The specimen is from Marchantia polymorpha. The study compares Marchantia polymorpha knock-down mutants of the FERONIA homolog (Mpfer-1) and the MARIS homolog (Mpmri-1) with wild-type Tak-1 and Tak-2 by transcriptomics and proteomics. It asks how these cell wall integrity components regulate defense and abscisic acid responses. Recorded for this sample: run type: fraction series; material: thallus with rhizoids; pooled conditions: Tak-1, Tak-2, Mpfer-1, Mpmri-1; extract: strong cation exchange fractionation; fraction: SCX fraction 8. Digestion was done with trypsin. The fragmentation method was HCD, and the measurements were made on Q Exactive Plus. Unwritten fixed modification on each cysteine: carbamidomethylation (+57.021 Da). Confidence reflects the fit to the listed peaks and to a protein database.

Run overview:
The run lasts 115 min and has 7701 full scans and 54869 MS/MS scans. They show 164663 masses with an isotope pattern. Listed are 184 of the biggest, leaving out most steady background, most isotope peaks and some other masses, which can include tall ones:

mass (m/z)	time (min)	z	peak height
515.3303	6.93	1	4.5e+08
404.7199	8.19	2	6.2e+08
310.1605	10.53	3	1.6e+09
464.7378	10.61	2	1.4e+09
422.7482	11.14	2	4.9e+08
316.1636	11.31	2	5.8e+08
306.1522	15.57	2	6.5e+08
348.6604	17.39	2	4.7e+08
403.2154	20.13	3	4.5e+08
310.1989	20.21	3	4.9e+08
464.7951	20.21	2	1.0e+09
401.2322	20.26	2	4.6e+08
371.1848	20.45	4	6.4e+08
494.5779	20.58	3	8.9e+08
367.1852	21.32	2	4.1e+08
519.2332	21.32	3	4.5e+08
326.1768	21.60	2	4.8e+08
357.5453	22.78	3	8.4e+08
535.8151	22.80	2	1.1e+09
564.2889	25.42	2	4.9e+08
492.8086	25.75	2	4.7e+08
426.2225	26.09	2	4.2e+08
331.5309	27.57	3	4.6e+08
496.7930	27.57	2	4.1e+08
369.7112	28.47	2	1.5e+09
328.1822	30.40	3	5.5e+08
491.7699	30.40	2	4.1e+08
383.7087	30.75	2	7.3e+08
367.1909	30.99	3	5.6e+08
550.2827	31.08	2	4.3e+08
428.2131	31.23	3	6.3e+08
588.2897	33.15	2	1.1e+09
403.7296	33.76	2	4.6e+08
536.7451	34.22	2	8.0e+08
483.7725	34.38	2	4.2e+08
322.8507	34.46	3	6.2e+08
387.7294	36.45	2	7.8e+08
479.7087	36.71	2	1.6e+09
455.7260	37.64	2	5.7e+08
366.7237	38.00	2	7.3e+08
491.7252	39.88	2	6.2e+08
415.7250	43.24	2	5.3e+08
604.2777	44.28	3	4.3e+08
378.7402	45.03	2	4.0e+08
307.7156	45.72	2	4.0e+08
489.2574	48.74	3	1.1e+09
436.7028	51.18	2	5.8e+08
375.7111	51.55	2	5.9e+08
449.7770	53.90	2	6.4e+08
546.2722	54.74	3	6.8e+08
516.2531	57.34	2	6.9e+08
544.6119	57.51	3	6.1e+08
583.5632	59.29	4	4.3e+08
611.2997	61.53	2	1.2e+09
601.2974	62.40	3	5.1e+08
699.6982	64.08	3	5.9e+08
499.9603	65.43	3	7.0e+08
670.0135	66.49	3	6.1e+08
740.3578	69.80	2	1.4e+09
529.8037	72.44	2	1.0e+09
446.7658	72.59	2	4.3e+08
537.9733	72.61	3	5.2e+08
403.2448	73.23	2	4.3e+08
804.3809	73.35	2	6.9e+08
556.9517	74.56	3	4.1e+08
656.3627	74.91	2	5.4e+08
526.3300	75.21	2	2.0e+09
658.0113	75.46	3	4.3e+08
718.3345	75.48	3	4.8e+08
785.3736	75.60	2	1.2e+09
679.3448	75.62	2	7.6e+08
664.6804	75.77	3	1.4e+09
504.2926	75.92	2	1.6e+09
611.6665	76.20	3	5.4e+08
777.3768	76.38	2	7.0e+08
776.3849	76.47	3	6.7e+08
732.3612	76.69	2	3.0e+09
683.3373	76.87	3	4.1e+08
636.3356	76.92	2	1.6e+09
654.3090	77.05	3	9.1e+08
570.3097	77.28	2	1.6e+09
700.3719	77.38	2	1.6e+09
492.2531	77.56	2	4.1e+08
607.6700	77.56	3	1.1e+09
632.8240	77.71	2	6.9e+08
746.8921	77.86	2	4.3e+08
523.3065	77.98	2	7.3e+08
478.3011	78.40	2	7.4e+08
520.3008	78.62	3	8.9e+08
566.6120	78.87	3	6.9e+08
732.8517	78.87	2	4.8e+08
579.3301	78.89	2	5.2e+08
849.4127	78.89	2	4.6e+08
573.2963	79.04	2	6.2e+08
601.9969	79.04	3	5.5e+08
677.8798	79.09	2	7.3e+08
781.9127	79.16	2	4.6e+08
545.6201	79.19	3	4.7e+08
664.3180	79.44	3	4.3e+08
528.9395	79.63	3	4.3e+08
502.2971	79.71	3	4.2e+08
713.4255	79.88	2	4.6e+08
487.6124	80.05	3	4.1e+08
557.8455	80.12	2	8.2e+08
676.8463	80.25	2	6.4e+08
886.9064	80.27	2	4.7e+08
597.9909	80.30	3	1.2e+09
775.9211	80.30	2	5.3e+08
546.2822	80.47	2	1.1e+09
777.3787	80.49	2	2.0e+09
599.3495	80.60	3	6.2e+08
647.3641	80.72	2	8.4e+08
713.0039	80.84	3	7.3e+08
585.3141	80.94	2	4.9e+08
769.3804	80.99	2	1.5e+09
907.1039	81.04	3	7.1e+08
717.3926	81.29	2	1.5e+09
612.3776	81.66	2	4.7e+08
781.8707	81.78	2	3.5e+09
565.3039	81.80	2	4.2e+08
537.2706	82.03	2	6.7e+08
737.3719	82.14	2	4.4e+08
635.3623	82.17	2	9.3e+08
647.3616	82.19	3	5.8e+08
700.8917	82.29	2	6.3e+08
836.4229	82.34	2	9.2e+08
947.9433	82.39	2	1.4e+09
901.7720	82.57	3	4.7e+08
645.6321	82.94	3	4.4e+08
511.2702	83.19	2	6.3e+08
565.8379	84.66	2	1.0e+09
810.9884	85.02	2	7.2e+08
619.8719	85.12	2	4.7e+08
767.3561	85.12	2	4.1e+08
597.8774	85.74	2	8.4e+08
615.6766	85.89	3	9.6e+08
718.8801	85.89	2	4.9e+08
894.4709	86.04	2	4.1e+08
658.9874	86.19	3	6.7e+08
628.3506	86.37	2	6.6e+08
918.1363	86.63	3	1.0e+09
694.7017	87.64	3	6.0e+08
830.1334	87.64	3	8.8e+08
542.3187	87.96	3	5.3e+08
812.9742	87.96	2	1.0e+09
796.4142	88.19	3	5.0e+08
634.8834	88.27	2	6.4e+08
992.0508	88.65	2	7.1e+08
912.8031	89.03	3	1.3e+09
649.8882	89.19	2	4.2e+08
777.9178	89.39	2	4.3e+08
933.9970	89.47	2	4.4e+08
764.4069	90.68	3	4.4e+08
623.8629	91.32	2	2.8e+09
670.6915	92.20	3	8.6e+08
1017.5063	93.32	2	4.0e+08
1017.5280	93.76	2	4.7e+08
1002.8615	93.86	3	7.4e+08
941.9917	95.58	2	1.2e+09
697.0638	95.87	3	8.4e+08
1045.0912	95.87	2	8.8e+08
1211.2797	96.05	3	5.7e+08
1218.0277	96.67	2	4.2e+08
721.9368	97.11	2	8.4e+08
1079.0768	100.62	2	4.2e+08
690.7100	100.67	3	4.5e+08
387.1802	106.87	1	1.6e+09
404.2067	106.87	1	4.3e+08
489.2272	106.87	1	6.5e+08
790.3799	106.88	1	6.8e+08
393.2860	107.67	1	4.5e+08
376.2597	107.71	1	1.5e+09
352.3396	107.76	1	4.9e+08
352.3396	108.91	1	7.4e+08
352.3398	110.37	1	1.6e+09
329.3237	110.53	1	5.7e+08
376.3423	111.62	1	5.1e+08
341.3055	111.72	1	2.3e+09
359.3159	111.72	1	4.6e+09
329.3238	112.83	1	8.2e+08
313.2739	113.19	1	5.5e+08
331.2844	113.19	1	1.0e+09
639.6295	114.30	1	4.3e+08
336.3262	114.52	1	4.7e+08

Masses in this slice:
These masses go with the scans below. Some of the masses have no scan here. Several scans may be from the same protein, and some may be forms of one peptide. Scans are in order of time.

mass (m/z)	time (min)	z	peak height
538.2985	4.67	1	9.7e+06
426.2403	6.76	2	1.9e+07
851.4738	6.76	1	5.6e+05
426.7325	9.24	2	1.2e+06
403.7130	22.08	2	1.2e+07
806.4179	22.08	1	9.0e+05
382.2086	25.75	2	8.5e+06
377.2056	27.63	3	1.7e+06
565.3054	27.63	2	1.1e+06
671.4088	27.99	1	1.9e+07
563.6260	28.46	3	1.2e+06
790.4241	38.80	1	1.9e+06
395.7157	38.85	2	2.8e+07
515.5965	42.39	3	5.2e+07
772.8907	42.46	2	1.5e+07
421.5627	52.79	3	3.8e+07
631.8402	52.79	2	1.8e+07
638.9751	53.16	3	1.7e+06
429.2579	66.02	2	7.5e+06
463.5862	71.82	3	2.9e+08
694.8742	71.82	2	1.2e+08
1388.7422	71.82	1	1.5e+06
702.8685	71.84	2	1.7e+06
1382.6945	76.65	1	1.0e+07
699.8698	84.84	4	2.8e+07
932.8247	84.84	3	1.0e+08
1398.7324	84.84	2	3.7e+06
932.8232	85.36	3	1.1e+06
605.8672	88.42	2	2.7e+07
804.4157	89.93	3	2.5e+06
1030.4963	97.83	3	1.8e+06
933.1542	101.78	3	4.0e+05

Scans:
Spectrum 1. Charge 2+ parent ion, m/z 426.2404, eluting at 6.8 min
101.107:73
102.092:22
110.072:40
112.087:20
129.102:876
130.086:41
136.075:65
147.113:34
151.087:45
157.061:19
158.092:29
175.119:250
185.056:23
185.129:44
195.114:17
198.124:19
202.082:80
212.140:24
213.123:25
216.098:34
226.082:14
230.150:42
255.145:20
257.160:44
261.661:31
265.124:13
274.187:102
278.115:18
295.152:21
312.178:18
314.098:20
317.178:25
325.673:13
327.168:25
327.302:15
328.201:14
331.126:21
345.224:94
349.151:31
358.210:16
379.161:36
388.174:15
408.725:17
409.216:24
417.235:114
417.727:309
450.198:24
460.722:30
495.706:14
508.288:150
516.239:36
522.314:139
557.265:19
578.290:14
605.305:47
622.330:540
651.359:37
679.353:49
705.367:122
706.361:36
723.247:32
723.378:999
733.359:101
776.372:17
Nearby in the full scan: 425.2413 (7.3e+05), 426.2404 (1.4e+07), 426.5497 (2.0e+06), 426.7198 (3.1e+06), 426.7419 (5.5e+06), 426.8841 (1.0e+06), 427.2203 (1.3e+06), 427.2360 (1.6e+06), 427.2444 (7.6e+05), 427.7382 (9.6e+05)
ID: KTNYAVR
P(correct): 99%
Ions assigned: a1 101.11 | immonium R-NH3 112.09 | immonium Y 136.08 | y1-NH3 158.09 | y1 175.12 | b2-H2O 212.14 | b2-NH3 213.12 | internal TN 216.10 | b2 230.15 | y2-NH3 257.16 | y2 274.19 | internal NY 278.12 | b3-NH3 327.17 | y3-NH3 328.20 | y3 345.22 | internal NYA 349.15 | internal TNY 379.16 | precursor-H2O++ 417.24 | precursor-NH3++ 417.73 | internal TNYA 450.20 | y4 508.29 | b5 578.29 | y5-NH3 605.31 | y5 622.33 | y6-H2O 705.37 | y6 723.38

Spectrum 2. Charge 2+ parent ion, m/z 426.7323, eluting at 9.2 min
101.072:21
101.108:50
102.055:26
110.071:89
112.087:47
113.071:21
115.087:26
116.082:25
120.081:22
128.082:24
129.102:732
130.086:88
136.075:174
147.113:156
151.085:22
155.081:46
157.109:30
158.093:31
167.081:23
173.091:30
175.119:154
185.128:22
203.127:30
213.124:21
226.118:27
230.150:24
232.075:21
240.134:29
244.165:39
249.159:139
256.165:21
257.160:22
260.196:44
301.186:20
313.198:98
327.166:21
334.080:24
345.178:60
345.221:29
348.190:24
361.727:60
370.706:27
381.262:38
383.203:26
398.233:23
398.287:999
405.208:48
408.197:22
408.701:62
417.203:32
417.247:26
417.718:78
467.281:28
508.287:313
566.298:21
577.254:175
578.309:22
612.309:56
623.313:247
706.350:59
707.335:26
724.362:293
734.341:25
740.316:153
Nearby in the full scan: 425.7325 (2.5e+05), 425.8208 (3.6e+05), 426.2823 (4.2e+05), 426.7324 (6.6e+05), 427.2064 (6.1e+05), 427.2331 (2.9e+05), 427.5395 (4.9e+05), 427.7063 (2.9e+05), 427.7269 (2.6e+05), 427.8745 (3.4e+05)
Against scan 1, this peptide measures about 0.98 Da heavier. Shared peaks include scan 1's b2, y1, y3 and y4. Shifted by that mass: that scan's y5 to 623.31, y6 to 724.36.
ID: KTN(deam)YAVR
P(correct): 99%
Ions assigned: a1 101.11 | immonium R-NH3 112.09 | immonium Y 136.08 | y1-H2O 157.11 | y1-NH3 158.09 | y1 175.12 | b2-NH3 213.12 | b2 230.15 | y2-NH3 257.16 | b3-H2O 327.17 | b3 345.18 | y3 345.22 | y4 508.29 | y5 623.31 | y6-H2O 706.35 | y6-NH3 707.34 | y6 724.36

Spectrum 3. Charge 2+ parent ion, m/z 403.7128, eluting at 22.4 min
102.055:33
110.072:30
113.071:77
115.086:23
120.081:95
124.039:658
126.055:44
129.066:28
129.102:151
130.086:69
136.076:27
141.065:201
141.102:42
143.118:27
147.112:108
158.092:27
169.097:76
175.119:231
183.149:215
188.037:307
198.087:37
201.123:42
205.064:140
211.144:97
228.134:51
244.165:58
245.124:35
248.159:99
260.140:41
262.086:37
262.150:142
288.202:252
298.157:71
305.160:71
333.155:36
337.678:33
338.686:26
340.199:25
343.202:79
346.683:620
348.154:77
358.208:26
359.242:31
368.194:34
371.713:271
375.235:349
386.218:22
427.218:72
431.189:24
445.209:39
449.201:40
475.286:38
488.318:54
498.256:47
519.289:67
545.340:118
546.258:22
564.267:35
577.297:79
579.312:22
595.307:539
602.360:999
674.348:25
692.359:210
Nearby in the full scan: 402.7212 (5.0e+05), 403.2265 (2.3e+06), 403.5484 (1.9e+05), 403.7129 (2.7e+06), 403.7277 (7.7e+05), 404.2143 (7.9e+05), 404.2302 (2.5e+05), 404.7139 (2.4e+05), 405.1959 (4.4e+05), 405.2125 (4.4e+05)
ID: GM(ox)GGIISR
P(correct): 99%
Ions assigned: b2-CH4SO 141.07 | y1-NH3 158.09 | y1 175.12 | b3-CH4SO 198.09 | b2 205.06 | internal GGI 228.13 | y2-NH3 245.12 | b3 262.09 | y2 262.15 | y3-NH3 358.21 | b5-CH4SO 368.19 | precursor-CH4SO++ 371.71 | y3 375.24 | y4 488.32 | y5 545.34 | y6 602.36

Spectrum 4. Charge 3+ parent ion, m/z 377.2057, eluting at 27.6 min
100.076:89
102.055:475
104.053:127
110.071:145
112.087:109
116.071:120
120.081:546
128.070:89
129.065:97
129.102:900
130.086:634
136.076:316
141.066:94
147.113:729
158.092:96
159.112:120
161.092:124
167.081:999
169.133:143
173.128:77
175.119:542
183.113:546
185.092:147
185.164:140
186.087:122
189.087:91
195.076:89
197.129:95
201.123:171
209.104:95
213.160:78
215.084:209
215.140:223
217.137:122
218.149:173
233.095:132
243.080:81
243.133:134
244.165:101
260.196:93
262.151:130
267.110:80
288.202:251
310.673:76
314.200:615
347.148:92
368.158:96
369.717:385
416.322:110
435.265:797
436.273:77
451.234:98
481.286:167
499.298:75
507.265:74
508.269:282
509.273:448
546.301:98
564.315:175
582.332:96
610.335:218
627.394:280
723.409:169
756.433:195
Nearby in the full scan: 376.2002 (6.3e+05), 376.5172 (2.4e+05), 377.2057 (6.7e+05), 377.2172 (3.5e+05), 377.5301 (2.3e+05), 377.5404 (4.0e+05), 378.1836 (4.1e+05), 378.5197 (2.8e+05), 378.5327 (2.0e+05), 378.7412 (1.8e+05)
ID: EMLEGRPVAK
P(correct): 99%
Ions assigned: a1 102.06 | immonium M 104.05 | immonium R-NH3 112.09 | y1-H2O 129.10 | y1-NH3 130.09 | y1 147.11 | y3++ 159.11 | y2-NH3 201.12 | y2 218.15 | a2 233.10 | b2-H2O 243.08 | y6++ 314.20 | y7-H2O++ 369.72 | y8++ 435.27 | y6 627.39 | y7 756.43

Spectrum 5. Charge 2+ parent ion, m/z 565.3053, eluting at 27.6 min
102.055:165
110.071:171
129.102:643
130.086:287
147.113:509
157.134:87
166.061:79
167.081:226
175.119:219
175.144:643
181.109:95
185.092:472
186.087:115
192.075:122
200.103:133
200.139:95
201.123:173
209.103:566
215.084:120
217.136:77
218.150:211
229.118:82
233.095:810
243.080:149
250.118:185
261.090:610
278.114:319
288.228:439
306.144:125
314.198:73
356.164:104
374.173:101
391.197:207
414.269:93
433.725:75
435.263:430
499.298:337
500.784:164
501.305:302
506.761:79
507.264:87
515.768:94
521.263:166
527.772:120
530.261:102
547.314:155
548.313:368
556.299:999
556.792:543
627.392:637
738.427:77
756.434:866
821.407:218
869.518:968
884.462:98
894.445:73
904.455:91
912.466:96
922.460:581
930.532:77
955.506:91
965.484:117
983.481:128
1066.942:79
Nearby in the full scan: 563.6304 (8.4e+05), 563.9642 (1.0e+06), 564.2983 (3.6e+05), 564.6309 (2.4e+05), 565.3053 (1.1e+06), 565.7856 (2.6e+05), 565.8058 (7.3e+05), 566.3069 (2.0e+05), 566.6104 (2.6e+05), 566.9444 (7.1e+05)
The same neutral mass as scan 4, in a different charge state and at about the same time. Recurring here: that scan's y1, y2, y6, y6++, y7 and y8++.
ID: EMLEGRPVAK
P(correct): 99%
Ions assigned: a1 102.06 | y1-H2O 129.10 | y1-NH3 130.09 | y1 147.11 | y2-H2O 200.14 | y2-NH3 201.12 | y2 218.15 | a2 233.10 | b2-H2O 243.08 | b2 261.09 | y6++ 314.20 | b3-H2O 356.16 | b3 374.17 | y4 414.27 | y8++ 435.26 | y9++ 500.78 | precursor-H2O++ 556.30 | precursor-NH3++ 556.79 | y6 627.39 | y7-H2O 738.43 | y7 756.43 | y8 869.52 | a8 884.46 | b8-H2O 894.45 | b8 912.47 | b9-H2O 965.48

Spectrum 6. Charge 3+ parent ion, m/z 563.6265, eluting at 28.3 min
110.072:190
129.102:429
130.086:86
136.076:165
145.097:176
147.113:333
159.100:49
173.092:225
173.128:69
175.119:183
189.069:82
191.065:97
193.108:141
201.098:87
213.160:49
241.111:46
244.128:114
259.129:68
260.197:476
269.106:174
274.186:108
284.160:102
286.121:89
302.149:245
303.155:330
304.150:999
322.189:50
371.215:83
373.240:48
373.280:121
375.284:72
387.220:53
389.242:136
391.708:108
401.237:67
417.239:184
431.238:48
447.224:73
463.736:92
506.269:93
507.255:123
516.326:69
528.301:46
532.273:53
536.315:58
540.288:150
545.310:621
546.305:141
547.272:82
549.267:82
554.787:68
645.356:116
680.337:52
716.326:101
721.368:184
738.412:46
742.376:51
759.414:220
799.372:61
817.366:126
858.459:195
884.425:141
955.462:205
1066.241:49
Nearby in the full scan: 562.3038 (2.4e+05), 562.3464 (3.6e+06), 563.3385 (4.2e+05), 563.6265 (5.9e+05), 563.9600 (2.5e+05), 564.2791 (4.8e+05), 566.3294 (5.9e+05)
ID: KVM(ox)EPDTINENVRK
P(correct): 90%
Ions assigned: y1-H2O 129.10 | y1-NH3 130.09 | y1 147.11 | y4 516.33 | y5 645.36 | b6 716.33 | y6-NH3 742.38 | y6 759.41 | b7-H2O 799.37 | b7 817.37

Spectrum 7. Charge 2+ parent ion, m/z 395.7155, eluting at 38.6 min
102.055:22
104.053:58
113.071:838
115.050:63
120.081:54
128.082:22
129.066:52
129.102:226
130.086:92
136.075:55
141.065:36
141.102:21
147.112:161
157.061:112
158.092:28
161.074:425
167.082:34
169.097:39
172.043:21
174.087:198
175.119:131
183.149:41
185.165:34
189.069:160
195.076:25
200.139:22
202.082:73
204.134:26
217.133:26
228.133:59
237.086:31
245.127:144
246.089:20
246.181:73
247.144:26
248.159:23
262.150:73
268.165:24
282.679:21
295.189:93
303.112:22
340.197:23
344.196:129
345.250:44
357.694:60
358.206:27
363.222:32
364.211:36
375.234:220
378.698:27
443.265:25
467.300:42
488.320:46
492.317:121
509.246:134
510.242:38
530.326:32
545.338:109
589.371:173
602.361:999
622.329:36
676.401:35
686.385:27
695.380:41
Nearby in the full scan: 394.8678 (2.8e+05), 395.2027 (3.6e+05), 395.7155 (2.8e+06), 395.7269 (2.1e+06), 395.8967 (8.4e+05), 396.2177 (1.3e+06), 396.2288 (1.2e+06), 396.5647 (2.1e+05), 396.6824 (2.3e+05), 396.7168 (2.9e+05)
Relative to scan 3, this peptide measures about 15.99 Da lighter. The peaks in common include that scan's y1, y2, y3, y4, y5 and y6. Shifted by that mass: scan 3's b2 to 189.07, b3 to 246.09.
ID: GMGGIISR
P(correct): 99%
Ions assigned: immonium M 104.05 | y1-NH3 158.09 | a2 161.07 | y1 175.12 | b2 189.07 | internal GGI 228.13 | y2-NH3 245.13 | b3 246.09 | y2 262.15 | b4 303.11 | y3-NH3 358.21 | y3 375.23 | y4 488.32 | y5 545.34 | y6 602.36

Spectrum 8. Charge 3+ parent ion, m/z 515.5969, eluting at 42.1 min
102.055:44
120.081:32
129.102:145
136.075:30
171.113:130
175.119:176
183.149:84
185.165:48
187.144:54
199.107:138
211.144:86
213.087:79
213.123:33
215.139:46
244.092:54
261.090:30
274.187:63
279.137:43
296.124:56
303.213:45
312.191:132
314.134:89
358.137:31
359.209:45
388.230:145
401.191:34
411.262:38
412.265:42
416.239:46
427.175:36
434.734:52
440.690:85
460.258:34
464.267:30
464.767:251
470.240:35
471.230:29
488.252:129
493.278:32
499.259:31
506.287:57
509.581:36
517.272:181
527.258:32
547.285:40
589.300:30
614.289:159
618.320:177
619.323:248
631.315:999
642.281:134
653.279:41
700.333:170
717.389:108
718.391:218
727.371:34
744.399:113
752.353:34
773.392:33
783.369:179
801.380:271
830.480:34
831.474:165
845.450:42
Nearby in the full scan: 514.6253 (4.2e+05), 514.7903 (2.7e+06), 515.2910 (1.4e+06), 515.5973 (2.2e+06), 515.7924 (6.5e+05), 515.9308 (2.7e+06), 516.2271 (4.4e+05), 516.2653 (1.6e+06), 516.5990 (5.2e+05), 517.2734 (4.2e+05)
ID: KVMEPDTINENVR
P(correct): 99%
Ions assigned: immonium E 102.06 | y1 175.12 | internal TI-CO 187.14 | b2-NH3 211.14 | internal PD 213.09 | internal TI 215.14 | internal NE 244.09 | internal ME 261.09 | y2 274.19 | internal PDT-H2O 296.12 | internal PDT 314.13 | internal NEN 358.14 | b3 359.21 | y3 388.23 | b7++ 401.19 | a4 460.26 | b4-H2O 470.24 | b4-NH3 471.23 | b4 488.25 | y4-H2O 499.26 | y4 517.27 | y5-NH3 614.29 | y5 631.32 | b6 700.33 | y6-NH3 727.37 | y6 744.40 | b7-H2O 783.37 | b7 801.38 | y7 845.45

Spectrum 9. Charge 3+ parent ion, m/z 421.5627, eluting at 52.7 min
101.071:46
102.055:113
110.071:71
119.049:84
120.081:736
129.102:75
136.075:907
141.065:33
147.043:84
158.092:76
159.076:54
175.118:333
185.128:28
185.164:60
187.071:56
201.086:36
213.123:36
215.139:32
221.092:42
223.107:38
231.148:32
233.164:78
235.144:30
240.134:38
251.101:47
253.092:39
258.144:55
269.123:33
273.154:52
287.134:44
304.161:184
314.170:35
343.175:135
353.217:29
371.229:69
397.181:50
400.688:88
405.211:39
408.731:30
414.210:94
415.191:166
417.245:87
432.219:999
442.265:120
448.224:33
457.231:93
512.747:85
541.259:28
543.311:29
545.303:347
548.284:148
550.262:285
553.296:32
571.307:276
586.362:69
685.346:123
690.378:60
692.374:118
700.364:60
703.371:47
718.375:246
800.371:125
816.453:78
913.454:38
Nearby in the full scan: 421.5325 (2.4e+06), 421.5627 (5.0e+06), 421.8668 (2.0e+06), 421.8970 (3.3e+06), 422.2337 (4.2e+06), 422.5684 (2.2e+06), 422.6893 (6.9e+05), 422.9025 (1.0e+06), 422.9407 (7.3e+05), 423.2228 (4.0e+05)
ID: KEIAEFIQER
P(correct): 99%
Ions assigned: immonium Q 101.07 | immonium E 102.06 | immonium F 120.08 | y1-NH3 158.09 | y1 175.12 | internal IA 185.13 | internal AE 201.09 | b4-NH3++ 213.12 | b2-H2O 240.13 | b2 258.14 | y4++ 273.15 | y2-NH3 287.13 | y2 304.16 | internal EIA 314.17 | b3-H2O 353.22 | b3 371.23 | y3-H2O 414.21 | y3-NH3 415.19 | y3 432.22 | b4 442.27 | a5 543.31 | y4 545.30 | b5-H2O 553.30 | b5 571.31 | a6 690.38 | y5 692.37 | b6-H2O 700.36 | b6 718.38

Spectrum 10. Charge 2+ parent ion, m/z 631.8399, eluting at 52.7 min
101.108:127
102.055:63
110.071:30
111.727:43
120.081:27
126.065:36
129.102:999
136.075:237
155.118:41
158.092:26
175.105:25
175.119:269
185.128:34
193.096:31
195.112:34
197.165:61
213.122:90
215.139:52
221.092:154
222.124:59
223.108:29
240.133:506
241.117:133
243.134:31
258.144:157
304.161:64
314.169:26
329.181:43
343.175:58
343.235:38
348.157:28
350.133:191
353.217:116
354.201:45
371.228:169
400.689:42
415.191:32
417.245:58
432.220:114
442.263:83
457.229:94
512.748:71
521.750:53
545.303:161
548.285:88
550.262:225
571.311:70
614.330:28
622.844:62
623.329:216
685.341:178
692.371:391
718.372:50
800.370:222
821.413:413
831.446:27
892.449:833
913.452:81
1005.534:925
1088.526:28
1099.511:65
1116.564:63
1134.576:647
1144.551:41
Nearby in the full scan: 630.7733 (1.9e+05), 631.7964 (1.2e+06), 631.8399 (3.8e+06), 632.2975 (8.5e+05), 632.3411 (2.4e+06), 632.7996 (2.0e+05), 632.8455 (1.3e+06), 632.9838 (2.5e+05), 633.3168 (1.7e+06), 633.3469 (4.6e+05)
The same neutral mass as scan 9, at another charge and at about the same time. Shared peaks include that scan's b4, b5, b6, y1, y2, y3, y4 and y5.
ID: KEIAEFIQER
P(correct): 99%
Ions assigned: a1 101.11 | immonium E 102.06 | immonium F 120.08 | y1-NH3 158.09 | y1 175.12 | internal IA 185.13 | internal EI-CO 215.14 | b2-H2O 240.13 | b2-NH3 241.12 | internal EI 243.13 | b2 258.14 | y2 304.16 | internal EIA 314.17 | a3 343.24 | internal AEF 348.16 | b3-H2O 353.22 | b3-NH3 354.20 | b3 371.23 | y3-NH3 415.19 | y3 432.22 | b4 442.26 | y4 545.30 | b5 571.31 | precursor-NH3++ 623.33 | y5 692.37 | b6 718.37 | y6 821.41 | y7 892.45 | y8 1005.53 | y9-H2O 1116.56 | y9 1134.58

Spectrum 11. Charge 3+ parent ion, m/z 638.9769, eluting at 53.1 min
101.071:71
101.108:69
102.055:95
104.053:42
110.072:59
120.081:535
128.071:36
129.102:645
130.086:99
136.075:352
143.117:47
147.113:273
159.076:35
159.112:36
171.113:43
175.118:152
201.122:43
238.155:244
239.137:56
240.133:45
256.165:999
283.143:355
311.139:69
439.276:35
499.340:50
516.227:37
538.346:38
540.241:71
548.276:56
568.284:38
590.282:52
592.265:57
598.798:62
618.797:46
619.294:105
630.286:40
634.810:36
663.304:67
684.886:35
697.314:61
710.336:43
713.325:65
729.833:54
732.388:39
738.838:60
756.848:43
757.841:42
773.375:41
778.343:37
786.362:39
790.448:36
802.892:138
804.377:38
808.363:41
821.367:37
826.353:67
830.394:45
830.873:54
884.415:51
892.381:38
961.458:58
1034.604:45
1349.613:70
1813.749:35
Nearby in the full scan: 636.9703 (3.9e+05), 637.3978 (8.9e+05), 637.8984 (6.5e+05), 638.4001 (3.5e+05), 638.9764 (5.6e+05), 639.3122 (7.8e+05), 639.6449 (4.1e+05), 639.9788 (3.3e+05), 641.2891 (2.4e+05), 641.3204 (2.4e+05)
ID: not identified

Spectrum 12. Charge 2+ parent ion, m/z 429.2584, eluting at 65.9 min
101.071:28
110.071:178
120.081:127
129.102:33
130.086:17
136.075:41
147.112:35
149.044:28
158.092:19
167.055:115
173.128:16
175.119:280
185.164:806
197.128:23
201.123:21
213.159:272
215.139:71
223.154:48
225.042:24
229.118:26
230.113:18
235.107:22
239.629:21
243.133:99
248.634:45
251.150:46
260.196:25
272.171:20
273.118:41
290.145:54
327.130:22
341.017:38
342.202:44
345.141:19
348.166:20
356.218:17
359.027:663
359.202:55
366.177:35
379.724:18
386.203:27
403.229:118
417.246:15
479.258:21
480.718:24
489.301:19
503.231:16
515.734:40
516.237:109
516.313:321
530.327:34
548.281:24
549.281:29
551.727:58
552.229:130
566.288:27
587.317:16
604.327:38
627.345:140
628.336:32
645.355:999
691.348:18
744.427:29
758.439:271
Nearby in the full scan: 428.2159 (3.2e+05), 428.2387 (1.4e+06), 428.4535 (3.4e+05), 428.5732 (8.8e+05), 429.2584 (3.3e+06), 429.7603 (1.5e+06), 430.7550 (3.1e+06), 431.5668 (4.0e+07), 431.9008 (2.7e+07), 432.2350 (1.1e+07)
ID: VLELLDR
P(correct): 90%
Lower-ranked matches: LVEIIDR - 5%
Ions assigned (first sequence): y1-NH3 158.09 | y1 175.12 | a2 185.16 | internal LD-CO 201.12 | b2 213.16 | internal LE-CO 215.14 | internal LD 229.12 | internal LE 243.13 | y2-NH3 273.12 | y2 290.15 | b3 342.20 | internal LEL 356.22 | y6++ 379.72 | y3-NH3 386.20 | y3 403.23 | y4 516.31 | y5-H2O 627.35 | y5 645.36 | y6 758.44
Apparently also in the isolation window: HIDLSIDTQIK (3+, m/z 428.24): y1 147.11 | b2 251.15 | y2 260.20 | b3 366.18 | b4 479.26 | y4 489.30 | b5 566.29 | y5 604.33

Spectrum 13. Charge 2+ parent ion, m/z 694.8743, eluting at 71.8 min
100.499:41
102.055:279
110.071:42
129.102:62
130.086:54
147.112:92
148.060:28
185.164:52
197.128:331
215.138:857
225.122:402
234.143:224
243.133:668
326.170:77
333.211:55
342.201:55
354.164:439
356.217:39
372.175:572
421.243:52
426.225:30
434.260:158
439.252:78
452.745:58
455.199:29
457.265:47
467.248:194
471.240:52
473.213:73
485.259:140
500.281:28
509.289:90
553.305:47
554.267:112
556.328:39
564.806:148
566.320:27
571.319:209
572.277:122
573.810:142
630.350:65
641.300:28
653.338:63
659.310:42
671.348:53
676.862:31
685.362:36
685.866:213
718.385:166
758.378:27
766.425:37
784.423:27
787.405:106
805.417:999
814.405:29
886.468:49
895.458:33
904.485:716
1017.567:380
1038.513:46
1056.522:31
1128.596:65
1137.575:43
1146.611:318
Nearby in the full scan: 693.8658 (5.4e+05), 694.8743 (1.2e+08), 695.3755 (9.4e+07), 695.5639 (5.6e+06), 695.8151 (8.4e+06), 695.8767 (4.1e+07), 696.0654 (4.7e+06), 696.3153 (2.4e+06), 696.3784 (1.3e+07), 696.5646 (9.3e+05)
ID: ELELVSFHTVSK
P(correct): 99%
Ions assigned: a1 102.06 | immonium H 110.07 | y1-H2O 129.10 | y1-NH3 130.09 | y1 147.11 | a2 215.14 | b2-H2O 225.12 | y2 234.14 | b2 243.13 | y3 333.21 | internal ELV 342.20 | b3-H2O 354.16 | internal LEL 356.22 | b3 372.18 | y4 434.26 | y8++ 452.75 | a4 457.27 | b4-H2O 467.25 | internal SFHT 473.21 | b4 485.26 | y9-H2O++ 500.28 | y9++ 509.29 | y5-H2O 553.31 | y10-H2O++ 564.81 | b5-H2O 566.32 | y5 571.32 | y10++ 573.81 | y11++ 630.35 | precursor-H2O++ 685.87 | y6 718.39 | y7-H2O 787.41 | y7 805.42 | y8-H2O 886.47 | y8 904.49 | y9 1017.57 | b9-H2O 1038.51 | b9 1056.52 | y10-H2O 1128.60 | y10 1146.61

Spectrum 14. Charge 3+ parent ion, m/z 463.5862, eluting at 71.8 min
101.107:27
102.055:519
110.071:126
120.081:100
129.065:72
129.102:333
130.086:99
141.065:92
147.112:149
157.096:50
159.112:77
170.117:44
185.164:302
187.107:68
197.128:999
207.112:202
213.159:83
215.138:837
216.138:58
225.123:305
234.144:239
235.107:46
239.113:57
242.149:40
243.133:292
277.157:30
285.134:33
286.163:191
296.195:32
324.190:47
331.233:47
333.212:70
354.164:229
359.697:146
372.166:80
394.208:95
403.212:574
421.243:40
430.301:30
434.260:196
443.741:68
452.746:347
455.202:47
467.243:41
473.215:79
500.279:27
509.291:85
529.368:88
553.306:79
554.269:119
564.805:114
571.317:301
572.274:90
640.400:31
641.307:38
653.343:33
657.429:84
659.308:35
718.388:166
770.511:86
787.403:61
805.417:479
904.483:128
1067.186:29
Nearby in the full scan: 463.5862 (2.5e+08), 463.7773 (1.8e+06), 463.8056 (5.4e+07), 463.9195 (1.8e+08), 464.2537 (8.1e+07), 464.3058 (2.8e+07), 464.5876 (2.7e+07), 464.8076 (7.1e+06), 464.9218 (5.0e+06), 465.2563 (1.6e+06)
Same neutral mass as scan 13, at another charge and at about the same time. The peaks in common include scan 13's y3, y4, y5, y6, y7, y8, y8++ and y9++.
ID: ELELVSFHTVSK
P(correct): 99%
Ions assigned: immonium K 101.11 | a1 102.06 | immonium H 110.07 | immonium F 120.08 | y1-H2O 129.10 | y1-NH3 130.09 | y1 147.11 | internal VS-CO 159.11 | internal LV-CO 185.16 | internal VS 187.11 | internal SF-CO 207.11 | internal LV 213.16 | a2 215.14 | b2-H2O 225.12 | y2 234.14 | internal SF 235.11 | internal HT 239.11 | b2 243.13 | y5-H2O++ 277.16 | internal FH 285.13 | y5++ 286.16 | y3 333.21 | b3-H2O 354.16 | y6++ 359.70 | internal SFH 372.17 | y7-H2O++ 394.21 | y7++ 403.21 | y4 434.26 | y8-H2O++ 443.74 | y8++ 452.75 | b4-H2O 467.24 | internal SFHT 473.22 | y9-H2O++ 500.28 | y9++ 509.29 | y5-H2O 553.31 | y10-H2O++ 564.81 | y5 571.32 | b6-H2O 653.34 | y6 718.39 | y7-H2O 787.40 | y7 805.42 | y8 904.48
Apparently also in the isolation window: GVLQVVAIK (2+, m/z 463.81): b2 157.10 | y3 331.23 | y4 430.30 | y5 529.37 | y6 657.43 | y7 770.51

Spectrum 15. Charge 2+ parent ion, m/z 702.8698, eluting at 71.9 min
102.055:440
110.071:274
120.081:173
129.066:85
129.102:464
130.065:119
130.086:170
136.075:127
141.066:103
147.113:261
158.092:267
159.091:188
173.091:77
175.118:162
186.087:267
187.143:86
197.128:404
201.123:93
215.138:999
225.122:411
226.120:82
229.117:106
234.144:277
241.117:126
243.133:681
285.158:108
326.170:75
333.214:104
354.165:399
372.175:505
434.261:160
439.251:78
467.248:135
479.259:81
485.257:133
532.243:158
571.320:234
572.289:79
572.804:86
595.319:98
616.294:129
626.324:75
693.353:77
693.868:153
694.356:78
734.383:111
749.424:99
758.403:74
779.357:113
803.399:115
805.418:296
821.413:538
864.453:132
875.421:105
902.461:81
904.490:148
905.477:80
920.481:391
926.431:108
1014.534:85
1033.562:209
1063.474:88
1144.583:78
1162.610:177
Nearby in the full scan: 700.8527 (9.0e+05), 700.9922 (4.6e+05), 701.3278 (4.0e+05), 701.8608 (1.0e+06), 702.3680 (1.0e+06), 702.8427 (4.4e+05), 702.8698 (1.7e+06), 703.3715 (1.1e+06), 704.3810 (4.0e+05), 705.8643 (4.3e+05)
ID: ELELVSFH(ox)TVSK
P(correct): 35%
Ions assigned: a1 102.06 | immonium H 110.07 | immonium F 120.08 | y1-H2O 129.10 | y1-NH3 130.09 | y1 147.11 | internal TV 201.12 | a2 215.14 | b2-H2O 225.12 | y2 234.14 | b2 243.13 | y3 333.21 | b3-H2O 354.17 | b3 372.18 | y4 434.26 | b4-H2O 467.25 | b4 485.26 | y10-H2O++ 572.80 | precursor-H2O++ 693.87 | precursor-NH3++ 694.36 | y6 734.38 | y7-H2O 803.40 | y7 821.41 | y8-H2O 902.46 | y8 920.48 | y9 1033.56 | y10-H2O 1144.58 | y10 1162.61

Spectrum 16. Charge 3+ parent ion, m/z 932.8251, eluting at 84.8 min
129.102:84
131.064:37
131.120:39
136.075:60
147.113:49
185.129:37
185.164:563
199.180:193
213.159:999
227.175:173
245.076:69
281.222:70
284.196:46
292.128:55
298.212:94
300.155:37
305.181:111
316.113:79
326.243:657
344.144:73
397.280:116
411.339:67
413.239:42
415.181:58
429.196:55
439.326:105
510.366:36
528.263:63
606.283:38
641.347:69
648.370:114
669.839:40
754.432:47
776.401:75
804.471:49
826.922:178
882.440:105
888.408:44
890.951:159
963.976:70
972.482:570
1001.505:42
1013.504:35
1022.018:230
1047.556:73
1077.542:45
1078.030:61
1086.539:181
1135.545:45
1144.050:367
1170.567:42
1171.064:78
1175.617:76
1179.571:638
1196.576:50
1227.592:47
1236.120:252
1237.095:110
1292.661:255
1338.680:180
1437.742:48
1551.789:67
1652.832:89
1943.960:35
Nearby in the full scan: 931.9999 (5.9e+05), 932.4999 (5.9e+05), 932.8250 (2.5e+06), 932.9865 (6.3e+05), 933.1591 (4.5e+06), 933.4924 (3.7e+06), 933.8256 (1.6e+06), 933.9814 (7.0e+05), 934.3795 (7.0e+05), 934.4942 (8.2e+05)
ID: LVLLADEVYQTNVYQDQRPFVSAK
P(correct): 99%
Ions assigned: y1-H2O 129.10 | immonium Y 136.08 | y1 147.11 | internal LA 185.13 | a2 185.16 | internal LL-CO 199.18 | b2 213.16 | internal LL 227.18 | internal DE 245.08 | internal YQ 292.13 | internal LLA 298.21 | internal LAD 300.16 | y3 305.18 | internal ADE 316.11 | b3 326.24 | internal DEV 344.14 | internal VLLA 397.28 | internal LLAD 413.24 | internal ADEV 415.18 | internal LADE 429.20 | b4 439.33 | b5 510.37 | y6 648.37 | y11++ 669.84 | b7 754.43 | y13++ 776.40 | y7 804.47 | y14++ 826.92 | y15-NH3++ 882.44 | y15++ 890.95 | y16-NH3++ 963.98 | y16++ 972.48 | y17-NH3++ 1013.50 | y17++ 1022.02 | y9 1047.56 | y18-H2O++ 1077.54 | y18-NH3++ 1078.03 | y18++ 1086.54 | y19-NH3++ 1135.55 | y19++ 1144.05 | y20-H2O++ 1170.57 | y20-NH3++ 1171.06 | y10 1175.62 | y20++ 1179.57 | y21-NH3++ 1227.59 | y21++ 1236.12 | y22++ 1292.66 | y11 1338.68 | y12 1437.74 | y13 1551.79 | y14 1652.83 | y16 1943.96

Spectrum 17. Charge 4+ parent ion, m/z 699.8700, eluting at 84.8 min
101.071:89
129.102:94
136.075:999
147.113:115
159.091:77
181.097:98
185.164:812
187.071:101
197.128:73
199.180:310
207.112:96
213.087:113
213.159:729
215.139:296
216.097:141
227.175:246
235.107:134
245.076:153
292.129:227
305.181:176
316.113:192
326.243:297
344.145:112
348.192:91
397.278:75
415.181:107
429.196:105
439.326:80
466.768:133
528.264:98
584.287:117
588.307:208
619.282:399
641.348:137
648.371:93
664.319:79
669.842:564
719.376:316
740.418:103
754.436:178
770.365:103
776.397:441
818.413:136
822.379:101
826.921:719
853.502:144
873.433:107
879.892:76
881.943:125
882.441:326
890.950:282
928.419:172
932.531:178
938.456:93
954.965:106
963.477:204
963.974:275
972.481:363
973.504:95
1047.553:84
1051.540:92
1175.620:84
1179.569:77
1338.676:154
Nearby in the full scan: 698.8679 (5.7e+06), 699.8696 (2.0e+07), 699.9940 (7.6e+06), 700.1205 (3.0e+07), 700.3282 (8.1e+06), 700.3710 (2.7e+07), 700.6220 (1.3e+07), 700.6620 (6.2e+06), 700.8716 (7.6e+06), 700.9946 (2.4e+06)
Same neutral mass as scan 16, in a different charge state and at about the same time. Shared peaks include scan 16's y10, y11, y11++, y13++, y14++, y15++, y16++ and y20++.
ID: LVLLADEVYQTNVYQDQRPFVSAK
P(correct): 99%
Ions assigned: immonium Q 101.07 | y1-H2O 129.10 | immonium Y 136.08 | y1 147.11 | a2 185.16 | internal AD 187.07 | internal LL-CO 199.18 | b2 213.16 | internal TN 216.10 | internal LL 227.18 | internal DE 245.08 | internal YQ 292.13 | y3 305.18 | internal ADE 316.11 | b3 326.24 | internal DEV 344.15 | internal VLLA 397.28 | internal ADEV 415.18 | internal LADE 429.20 | b4 439.33 | y8++ 466.77 | y10++ 588.31 | y6 648.37 | y11++ 669.84 | y12++ 719.38 | b7 754.44 | y13++ 776.40 | y14-NH3++ 818.41 | y14++ 826.92 | b8 853.50 | y15-H2O++ 881.94 | y15-NH3++ 882.44 | y15++ 890.95 | y8 932.53 | y16-H2O++ 963.48 | y16-NH3++ 963.97 | y16++ 972.48 | y9 1047.55 | y10 1175.62 | y20++ 1179.57 | y11 1338.68

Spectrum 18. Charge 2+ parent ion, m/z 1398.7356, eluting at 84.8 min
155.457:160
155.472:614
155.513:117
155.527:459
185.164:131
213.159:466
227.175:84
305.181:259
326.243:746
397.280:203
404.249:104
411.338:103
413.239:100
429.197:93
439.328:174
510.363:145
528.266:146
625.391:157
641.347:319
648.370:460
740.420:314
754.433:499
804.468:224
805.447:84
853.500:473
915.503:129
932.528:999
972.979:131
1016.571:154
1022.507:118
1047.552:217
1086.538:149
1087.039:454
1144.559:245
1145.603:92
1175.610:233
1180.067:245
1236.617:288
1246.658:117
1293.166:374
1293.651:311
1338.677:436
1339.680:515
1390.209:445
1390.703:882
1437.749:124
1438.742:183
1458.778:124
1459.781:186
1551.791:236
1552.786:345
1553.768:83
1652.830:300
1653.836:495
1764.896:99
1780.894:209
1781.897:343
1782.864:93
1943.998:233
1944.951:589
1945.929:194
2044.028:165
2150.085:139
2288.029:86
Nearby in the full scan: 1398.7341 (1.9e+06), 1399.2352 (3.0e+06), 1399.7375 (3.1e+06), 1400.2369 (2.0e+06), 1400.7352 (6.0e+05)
Same neutral mass as scan 16, in a different charge state and at about the same time. The peaks in common include that scan's y7, y9, y10, y11, y12, y13, y14 and y18++.
ID: LVLLADEVYQTNVYQDQRPFVSAK
P(correct): 99%
Ions assigned: a2 185.16 | b2 213.16 | internal LL 227.18 | y3 305.18 | b3 326.24 | internal VLLA 397.28 | y4 404.25 | internal LLAD 413.24 | internal LADE 429.20 | b4 439.33 | b5 510.36 | b6 625.39 | y6 648.37 | b7 754.43 | y7 804.47 | b8 853.50 | y8-NH3 915.50 | y8 932.53 | b9 1016.57 | y9 1047.55 | y18++ 1086.54 | y10 1175.61 | y11 1338.68 | y11 isotope 1339.68 | precursor-NH3++ 1390.21 | precursor-NH3++ isotope 1390.70 | y12 1437.75 | y12 isotope 1438.74 | b13 1458.78 | b13 isotope 1459.78 | y13 1551.79 | y13 isotope 1552.79 | y14 1652.83 | y14 isotope 1653.84 | y15 1780.89 | y15 isotope 1781.90

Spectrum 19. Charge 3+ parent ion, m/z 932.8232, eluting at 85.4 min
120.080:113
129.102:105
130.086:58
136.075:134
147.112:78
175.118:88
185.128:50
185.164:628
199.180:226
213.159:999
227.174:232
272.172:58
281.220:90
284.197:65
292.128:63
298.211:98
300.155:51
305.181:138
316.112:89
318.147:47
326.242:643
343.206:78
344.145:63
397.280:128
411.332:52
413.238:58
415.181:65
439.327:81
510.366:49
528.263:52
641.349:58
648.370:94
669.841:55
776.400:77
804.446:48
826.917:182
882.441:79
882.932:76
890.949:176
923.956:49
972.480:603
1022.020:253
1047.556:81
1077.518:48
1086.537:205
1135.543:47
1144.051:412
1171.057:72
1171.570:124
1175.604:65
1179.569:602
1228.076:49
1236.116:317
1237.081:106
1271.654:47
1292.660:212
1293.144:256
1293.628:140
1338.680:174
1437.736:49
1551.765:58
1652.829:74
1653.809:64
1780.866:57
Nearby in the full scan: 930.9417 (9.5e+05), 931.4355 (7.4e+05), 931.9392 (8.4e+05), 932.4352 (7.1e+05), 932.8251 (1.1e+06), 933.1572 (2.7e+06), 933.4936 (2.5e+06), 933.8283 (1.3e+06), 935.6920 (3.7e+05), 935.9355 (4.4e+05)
The same neutral mass as scan 17, in a different charge state. Recurring here: scan 17's y10, y11, y11++, y13++, y14++, y15++, y16++ and y20++.
ID: LVLLADEVYQTNVYQDQRPFVSAK
P(correct): 99%
Ions assigned: immonium F 120.08 | y1-H2O 129.10 | y1-NH3 130.09 | immonium Y 136.08 | y1 147.11 | internal LA 185.13 | a2 185.16 | internal LL-CO 199.18 | b2 213.16 | internal LL 227.17 | internal YQ 292.13 | internal LLA 298.21 | internal LAD 300.16 | y3 305.18 | internal ADE 316.11 | b3 326.24 | internal DEV 344.15 | internal VLLA 397.28 | a4 411.33 | internal LLAD 413.24 | internal ADEV 415.18 | b4 439.33 | b5 510.37 | y6 648.37 | y11++ 669.84 | y13++ 776.40 | y14++ 826.92 | y15-NH3++ 882.44 | y15++ 890.95 | y16++ 972.48 | y17++ 1022.02 | y9 1047.56 | y18-H2O++ 1077.52 | y18++ 1086.54 | y19-NH3++ 1135.54 | y19++ 1144.05 | y20-NH3++ 1171.06 | y10 1175.60 | y20++ 1179.57 | y21++ 1236.12 | y22++ 1292.66 | y11 1338.68 | y12 1437.74 | y13 1551.77 | y14 1652.83

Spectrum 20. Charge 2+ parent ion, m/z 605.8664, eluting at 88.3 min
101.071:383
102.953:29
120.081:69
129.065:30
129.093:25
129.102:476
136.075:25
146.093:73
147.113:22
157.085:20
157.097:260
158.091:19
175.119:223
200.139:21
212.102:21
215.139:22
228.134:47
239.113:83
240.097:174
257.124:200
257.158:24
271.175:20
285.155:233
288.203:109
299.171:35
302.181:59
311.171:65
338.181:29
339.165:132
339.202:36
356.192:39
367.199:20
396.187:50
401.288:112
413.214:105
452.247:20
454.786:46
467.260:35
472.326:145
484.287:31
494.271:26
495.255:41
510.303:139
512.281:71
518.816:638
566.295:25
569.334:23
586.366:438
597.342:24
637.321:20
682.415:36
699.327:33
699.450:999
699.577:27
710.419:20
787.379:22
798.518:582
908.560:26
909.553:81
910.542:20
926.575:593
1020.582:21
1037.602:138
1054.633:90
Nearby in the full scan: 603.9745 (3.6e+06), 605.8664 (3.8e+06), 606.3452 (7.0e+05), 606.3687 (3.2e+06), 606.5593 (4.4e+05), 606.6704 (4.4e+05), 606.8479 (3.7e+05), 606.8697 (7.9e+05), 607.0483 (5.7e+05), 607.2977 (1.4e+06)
ID: GVQQVLNALIR
P(correct): 99%
Ions assigned: immonium Q 101.07 | a2 129.10 | b2 157.10 | y1-NH3 158.09 | y1 175.12 | internal VQ-CO 200.14 | internal VQ 228.13 | internal QQ 257.12 | a3 257.16 | y2-NH3 271.18 | b3 285.16 | y2 288.20 | internal LNA 299.17 | internal VQQ 356.19 | b4-NH3 396.19 | y3 401.29 | b4 413.21 | y4 472.33 | a5 484.29 | b5-H2O 494.27 | b5-NH3 495.26 | b5 512.28 | y5-NH3 569.33 | y5 586.37 | y6 699.45 | y7 798.52 | y8-NH3 909.55 | y8 926.58 | y9-NH3 1037.60 | y9 1054.63

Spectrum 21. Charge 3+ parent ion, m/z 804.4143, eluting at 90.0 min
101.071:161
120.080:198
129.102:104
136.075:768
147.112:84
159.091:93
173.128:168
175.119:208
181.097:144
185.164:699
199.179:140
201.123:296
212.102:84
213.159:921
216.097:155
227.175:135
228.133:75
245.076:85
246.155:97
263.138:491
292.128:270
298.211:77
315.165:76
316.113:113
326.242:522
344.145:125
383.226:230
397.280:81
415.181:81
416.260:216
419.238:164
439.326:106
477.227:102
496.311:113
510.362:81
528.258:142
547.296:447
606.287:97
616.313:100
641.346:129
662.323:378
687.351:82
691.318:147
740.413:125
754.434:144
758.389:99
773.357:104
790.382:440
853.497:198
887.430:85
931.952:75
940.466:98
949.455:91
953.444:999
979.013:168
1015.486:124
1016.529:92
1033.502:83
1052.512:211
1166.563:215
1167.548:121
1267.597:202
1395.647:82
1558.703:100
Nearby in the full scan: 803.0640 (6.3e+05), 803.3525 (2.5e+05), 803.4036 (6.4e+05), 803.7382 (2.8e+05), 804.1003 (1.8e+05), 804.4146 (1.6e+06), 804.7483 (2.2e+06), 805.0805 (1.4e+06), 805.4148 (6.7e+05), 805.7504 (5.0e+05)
Against scan 19, this peptide measures about 385.23 Da lighter. Shared peaks include that scan's b2, b3, b4 and b5. Shifted by that mass, divided by the ion's charge: scan 19's y6 to 263.14 (y2 here), y9 to 662.32 (y5 here), y10 to 790.38 (y6 here), y11 to 953.44 (y7 here), y11++ to 477.23 (y7++ here).
ID: LVLLADEVYQTNVYQDQRPF
P(correct): 99%
Ions assigned: immonium Q 101.07 | immonium F 120.08 | immonium Y 136.08 | a2 185.16 | internal LL-CO 199.18 | b2 213.16 | internal TN 216.10 | internal LL 227.18 | internal DE 245.08 | y2 263.14 | internal YQ 292.13 | internal LLA 298.21 | internal TNV 315.17 | internal ADE 316.11 | b3 326.24 | internal DEV 344.15 | internal VLLA 397.28 | internal ADEV 415.18 | y3 419.24 | b4 439.33 | y7++ 477.23 | b5 510.36 | y4 547.30 | y5 662.32 | b7 754.43 | y6-NH3 773.36 | y6 790.38 | b8 853.50 | y7 953.44 | y8 1052.51 | y9 1166.56 | y10 1267.60 | y11 1395.65

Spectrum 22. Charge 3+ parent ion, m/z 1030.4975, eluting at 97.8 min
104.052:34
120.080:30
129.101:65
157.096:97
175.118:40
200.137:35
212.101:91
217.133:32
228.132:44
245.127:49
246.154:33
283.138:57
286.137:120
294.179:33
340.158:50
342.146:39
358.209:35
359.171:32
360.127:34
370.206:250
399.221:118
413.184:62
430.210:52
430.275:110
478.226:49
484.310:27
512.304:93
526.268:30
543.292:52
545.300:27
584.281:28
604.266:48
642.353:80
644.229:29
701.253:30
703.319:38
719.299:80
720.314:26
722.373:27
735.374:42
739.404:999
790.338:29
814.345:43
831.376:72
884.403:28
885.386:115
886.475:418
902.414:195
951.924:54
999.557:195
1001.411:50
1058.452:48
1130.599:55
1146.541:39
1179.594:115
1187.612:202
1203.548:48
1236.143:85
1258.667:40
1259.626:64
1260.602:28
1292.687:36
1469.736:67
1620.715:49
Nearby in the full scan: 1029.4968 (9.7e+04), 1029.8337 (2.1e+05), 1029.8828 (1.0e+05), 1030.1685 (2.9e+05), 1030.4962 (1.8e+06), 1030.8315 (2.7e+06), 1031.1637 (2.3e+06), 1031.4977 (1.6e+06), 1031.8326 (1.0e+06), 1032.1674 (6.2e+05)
ID: QVMALCQAPFLMDDPNAGMLFPPDAIAR
P(correct): 99%
Ions assigned: immonium M 104.05 | immonium F 120.08 | y1 175.12 | a2 200.14 | internal PN 212.10 | internal PF-CO 217.13 | b2 228.13 | internal PF 245.13 | y2 246.15 | internal PNA 283.14 | internal PNAG 340.16 | b3-NH3 342.15 | internal PFL 358.21 | b3 359.17 | y7++ 370.21 | b4-NH3 413.18 | b4 430.21 | y4 430.28 | b5-NH3 526.27 | b5 543.29 | y5 545.30 | internal PNAGML 584.28 | y6 642.35 | b6 703.32 | internal PFLMDD 719.30 | y7-NH3 722.37 | y14++ 735.37 | y7 739.40 | b7-NH3 814.35 | b7 831.38 | b8-H2O 884.40 | b8-NH3 885.39 | y8 886.48 | b8 902.41 | y9 999.56 | y10 1130.60 | b10 1146.54 | y11 1187.61 | y12 1258.67 | b11 1259.63 | y14 1469.74 | b14 1620.72

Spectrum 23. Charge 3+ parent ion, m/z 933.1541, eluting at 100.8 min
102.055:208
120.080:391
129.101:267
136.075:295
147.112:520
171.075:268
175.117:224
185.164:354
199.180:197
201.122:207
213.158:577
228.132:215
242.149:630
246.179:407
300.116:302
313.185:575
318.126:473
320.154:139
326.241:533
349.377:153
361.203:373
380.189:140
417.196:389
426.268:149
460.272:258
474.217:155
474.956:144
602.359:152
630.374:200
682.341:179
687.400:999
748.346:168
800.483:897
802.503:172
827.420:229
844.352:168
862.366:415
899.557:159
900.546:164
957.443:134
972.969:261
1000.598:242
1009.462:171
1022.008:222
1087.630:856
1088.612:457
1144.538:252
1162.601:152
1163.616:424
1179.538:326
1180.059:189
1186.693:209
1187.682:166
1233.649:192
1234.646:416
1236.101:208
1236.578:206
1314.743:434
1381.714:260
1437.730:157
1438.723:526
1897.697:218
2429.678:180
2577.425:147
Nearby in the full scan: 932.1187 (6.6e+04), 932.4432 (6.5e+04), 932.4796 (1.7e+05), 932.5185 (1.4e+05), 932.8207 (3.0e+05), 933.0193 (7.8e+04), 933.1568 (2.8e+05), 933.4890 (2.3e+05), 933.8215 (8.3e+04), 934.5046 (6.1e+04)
ID: LVLLADEVYQTN(deam)VYQDQRPFVSAK
P(correct): 35%
Lower-ranked matches: LVLLADEVYQTNVYQ(deam)DQRPFVSAK - 25%; LVLLADEVYQTNVYQDQ(deam)RPFVSAK - 20%
Ions assigned (first sequence): immonium E 102.06 | immonium F 120.08 | y1-H2O 129.10 | immonium Y 136.08 | y1 147.11 | a2 185.16 | y2-NH3 201.12 | b2 213.16 | b3 326.24 | y16++ 972.97 | y19++ 1144.54 | y20++ 1180.06 | y12 1437.73

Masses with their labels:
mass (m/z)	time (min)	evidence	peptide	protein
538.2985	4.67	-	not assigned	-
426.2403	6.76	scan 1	KTNYAVR	Aminotransferase class I/classII large domain-containing protein (A0A176WKI5)
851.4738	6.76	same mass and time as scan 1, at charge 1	KTNYAVR	Aminotransferase class I/classII large domain-containing protein (A0A176WKI5)
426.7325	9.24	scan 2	KTN(deam)YAVR	Aminotransferase class I/classII large domain-containing protein (A0A176WKI5)
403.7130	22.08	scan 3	GM(ox)GGIISR	Aminotransferase class I/classII large domain-containing protein (A0A176WKI5)
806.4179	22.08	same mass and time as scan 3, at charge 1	GM(ox)GGIISR	Aminotransferase class I/classII large domain-containing protein (A0A176WKI5)
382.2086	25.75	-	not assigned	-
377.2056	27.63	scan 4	EMLEGRPVAK	Small ribosomal subunit protein mS23 (A0A176WQG6)
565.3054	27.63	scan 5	EMLEGRPVAK	Small ribosomal subunit protein mS23 (A0A176WQG6)
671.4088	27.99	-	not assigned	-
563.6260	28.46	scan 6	KVM(ox)EPDTINENVRK	Aminotransferase class I/classII large domain-containing protein (A0A176WKI5)
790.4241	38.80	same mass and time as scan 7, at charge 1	GMGGIISR	Aminotransferase class I/classII large domain-containing protein (A0A176WKI5)
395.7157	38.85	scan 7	GMGGIISR	Aminotransferase class I/classII large domain-containing protein (A0A176WKI5)
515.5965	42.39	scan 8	KVMEPDTINENVR	Aminotransferase class I/classII large domain-containing protein (A0A176WKI5)
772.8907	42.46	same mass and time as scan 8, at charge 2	KVMEPDTINENVR	Aminotransferase class I/classII large domain-containing protein (A0A176WKI5)
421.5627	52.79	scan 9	KEIAEFIQER	Aminotransferase class I/classII large domain-containing protein (A0A176WKI5)
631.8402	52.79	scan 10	KEIAEFIQER	Aminotransferase class I/classII large domain-containing protein (A0A176WKI5)
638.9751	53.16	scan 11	not assigned	-
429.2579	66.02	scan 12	VLELLDR	Small ribosomal subunit protein mS23 (A0A176WQG6)
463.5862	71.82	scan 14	ELELVSFHTVSK	Aminotransferase class I/classII large domain-containing protein (A0A176WKI5)
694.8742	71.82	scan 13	ELELVSFHTVSK	Aminotransferase class I/classII large domain-containing protein (A0A176WKI5)
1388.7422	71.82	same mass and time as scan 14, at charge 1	ELELVSFHTVSK	Aminotransferase class I/classII large domain-containing protein (A0A176WKI5)
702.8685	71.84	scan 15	ELELVSFH(ox)TVSK (only a guess)	Aminotransferase class I/classII large domain-containing protein (A0A176WKI5), if the peptide is right
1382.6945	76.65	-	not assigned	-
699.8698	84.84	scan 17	LVLLADEVYQTNVYQDQRPFVSAK	Aminotransferase class I/classII large domain-containing protein (A0A176WKI5)
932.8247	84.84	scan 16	LVLLADEVYQTNVYQDQRPFVSAK	Aminotransferase class I/classII large domain-containing protein (A0A176WKI5)
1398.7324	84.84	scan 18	LVLLADEVYQTNVYQDQRPFVSAK	Aminotransferase class I/classII large domain-containing protein (A0A176WKI5)
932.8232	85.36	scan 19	LVLLADEVYQTNVYQDQRPFVSAK	Aminotransferase class I/classII large domain-containing protein (A0A176WKI5)
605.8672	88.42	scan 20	GVQQVLNALIR	Aminotransferase class I/classII large domain-containing protein (A0A176WKI5)
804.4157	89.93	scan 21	LVLLADEVYQTNVYQDQRPF	Aminotransferase class I/classII large domain-containing protein (A0A176WKI5)
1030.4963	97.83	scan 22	QVMALCQAPFLMDDPNAGMLFPPDAIAR	Aminotransferase class I/classII large domain-containing protein (A0A176WKI5)
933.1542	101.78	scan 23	LVLLADEVYQTN(deam)VYQDQRPFVSAK (only a guess)	Aminotransferase class I/classII large domain-containing protein (A0A176WKI5), if the peptide is right

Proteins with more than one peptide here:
- Scans 1, 2, 3, 6, 7, 8, 9, 10, 13, 14, 16, 17, 18, 19, 20, 21 and 22: 10 peptides of Aminotransferase class I/classII large domain-containing protein (AXG93_4689s1670, A0A176WKI5). These scans cover residues 5-24, 62-89, 115-124, 143-153, 245-268 and 273-292 of its 481 residues. Scans 15 and 23 may belong here too.
- Scans 4, 5 and 12: 2 peptides of Small ribosomal subunit protein mS23 (AXG93_3546s1150, A0A176WQG6). These scans cover residues 88-94 and 120-129 of its 158 residues.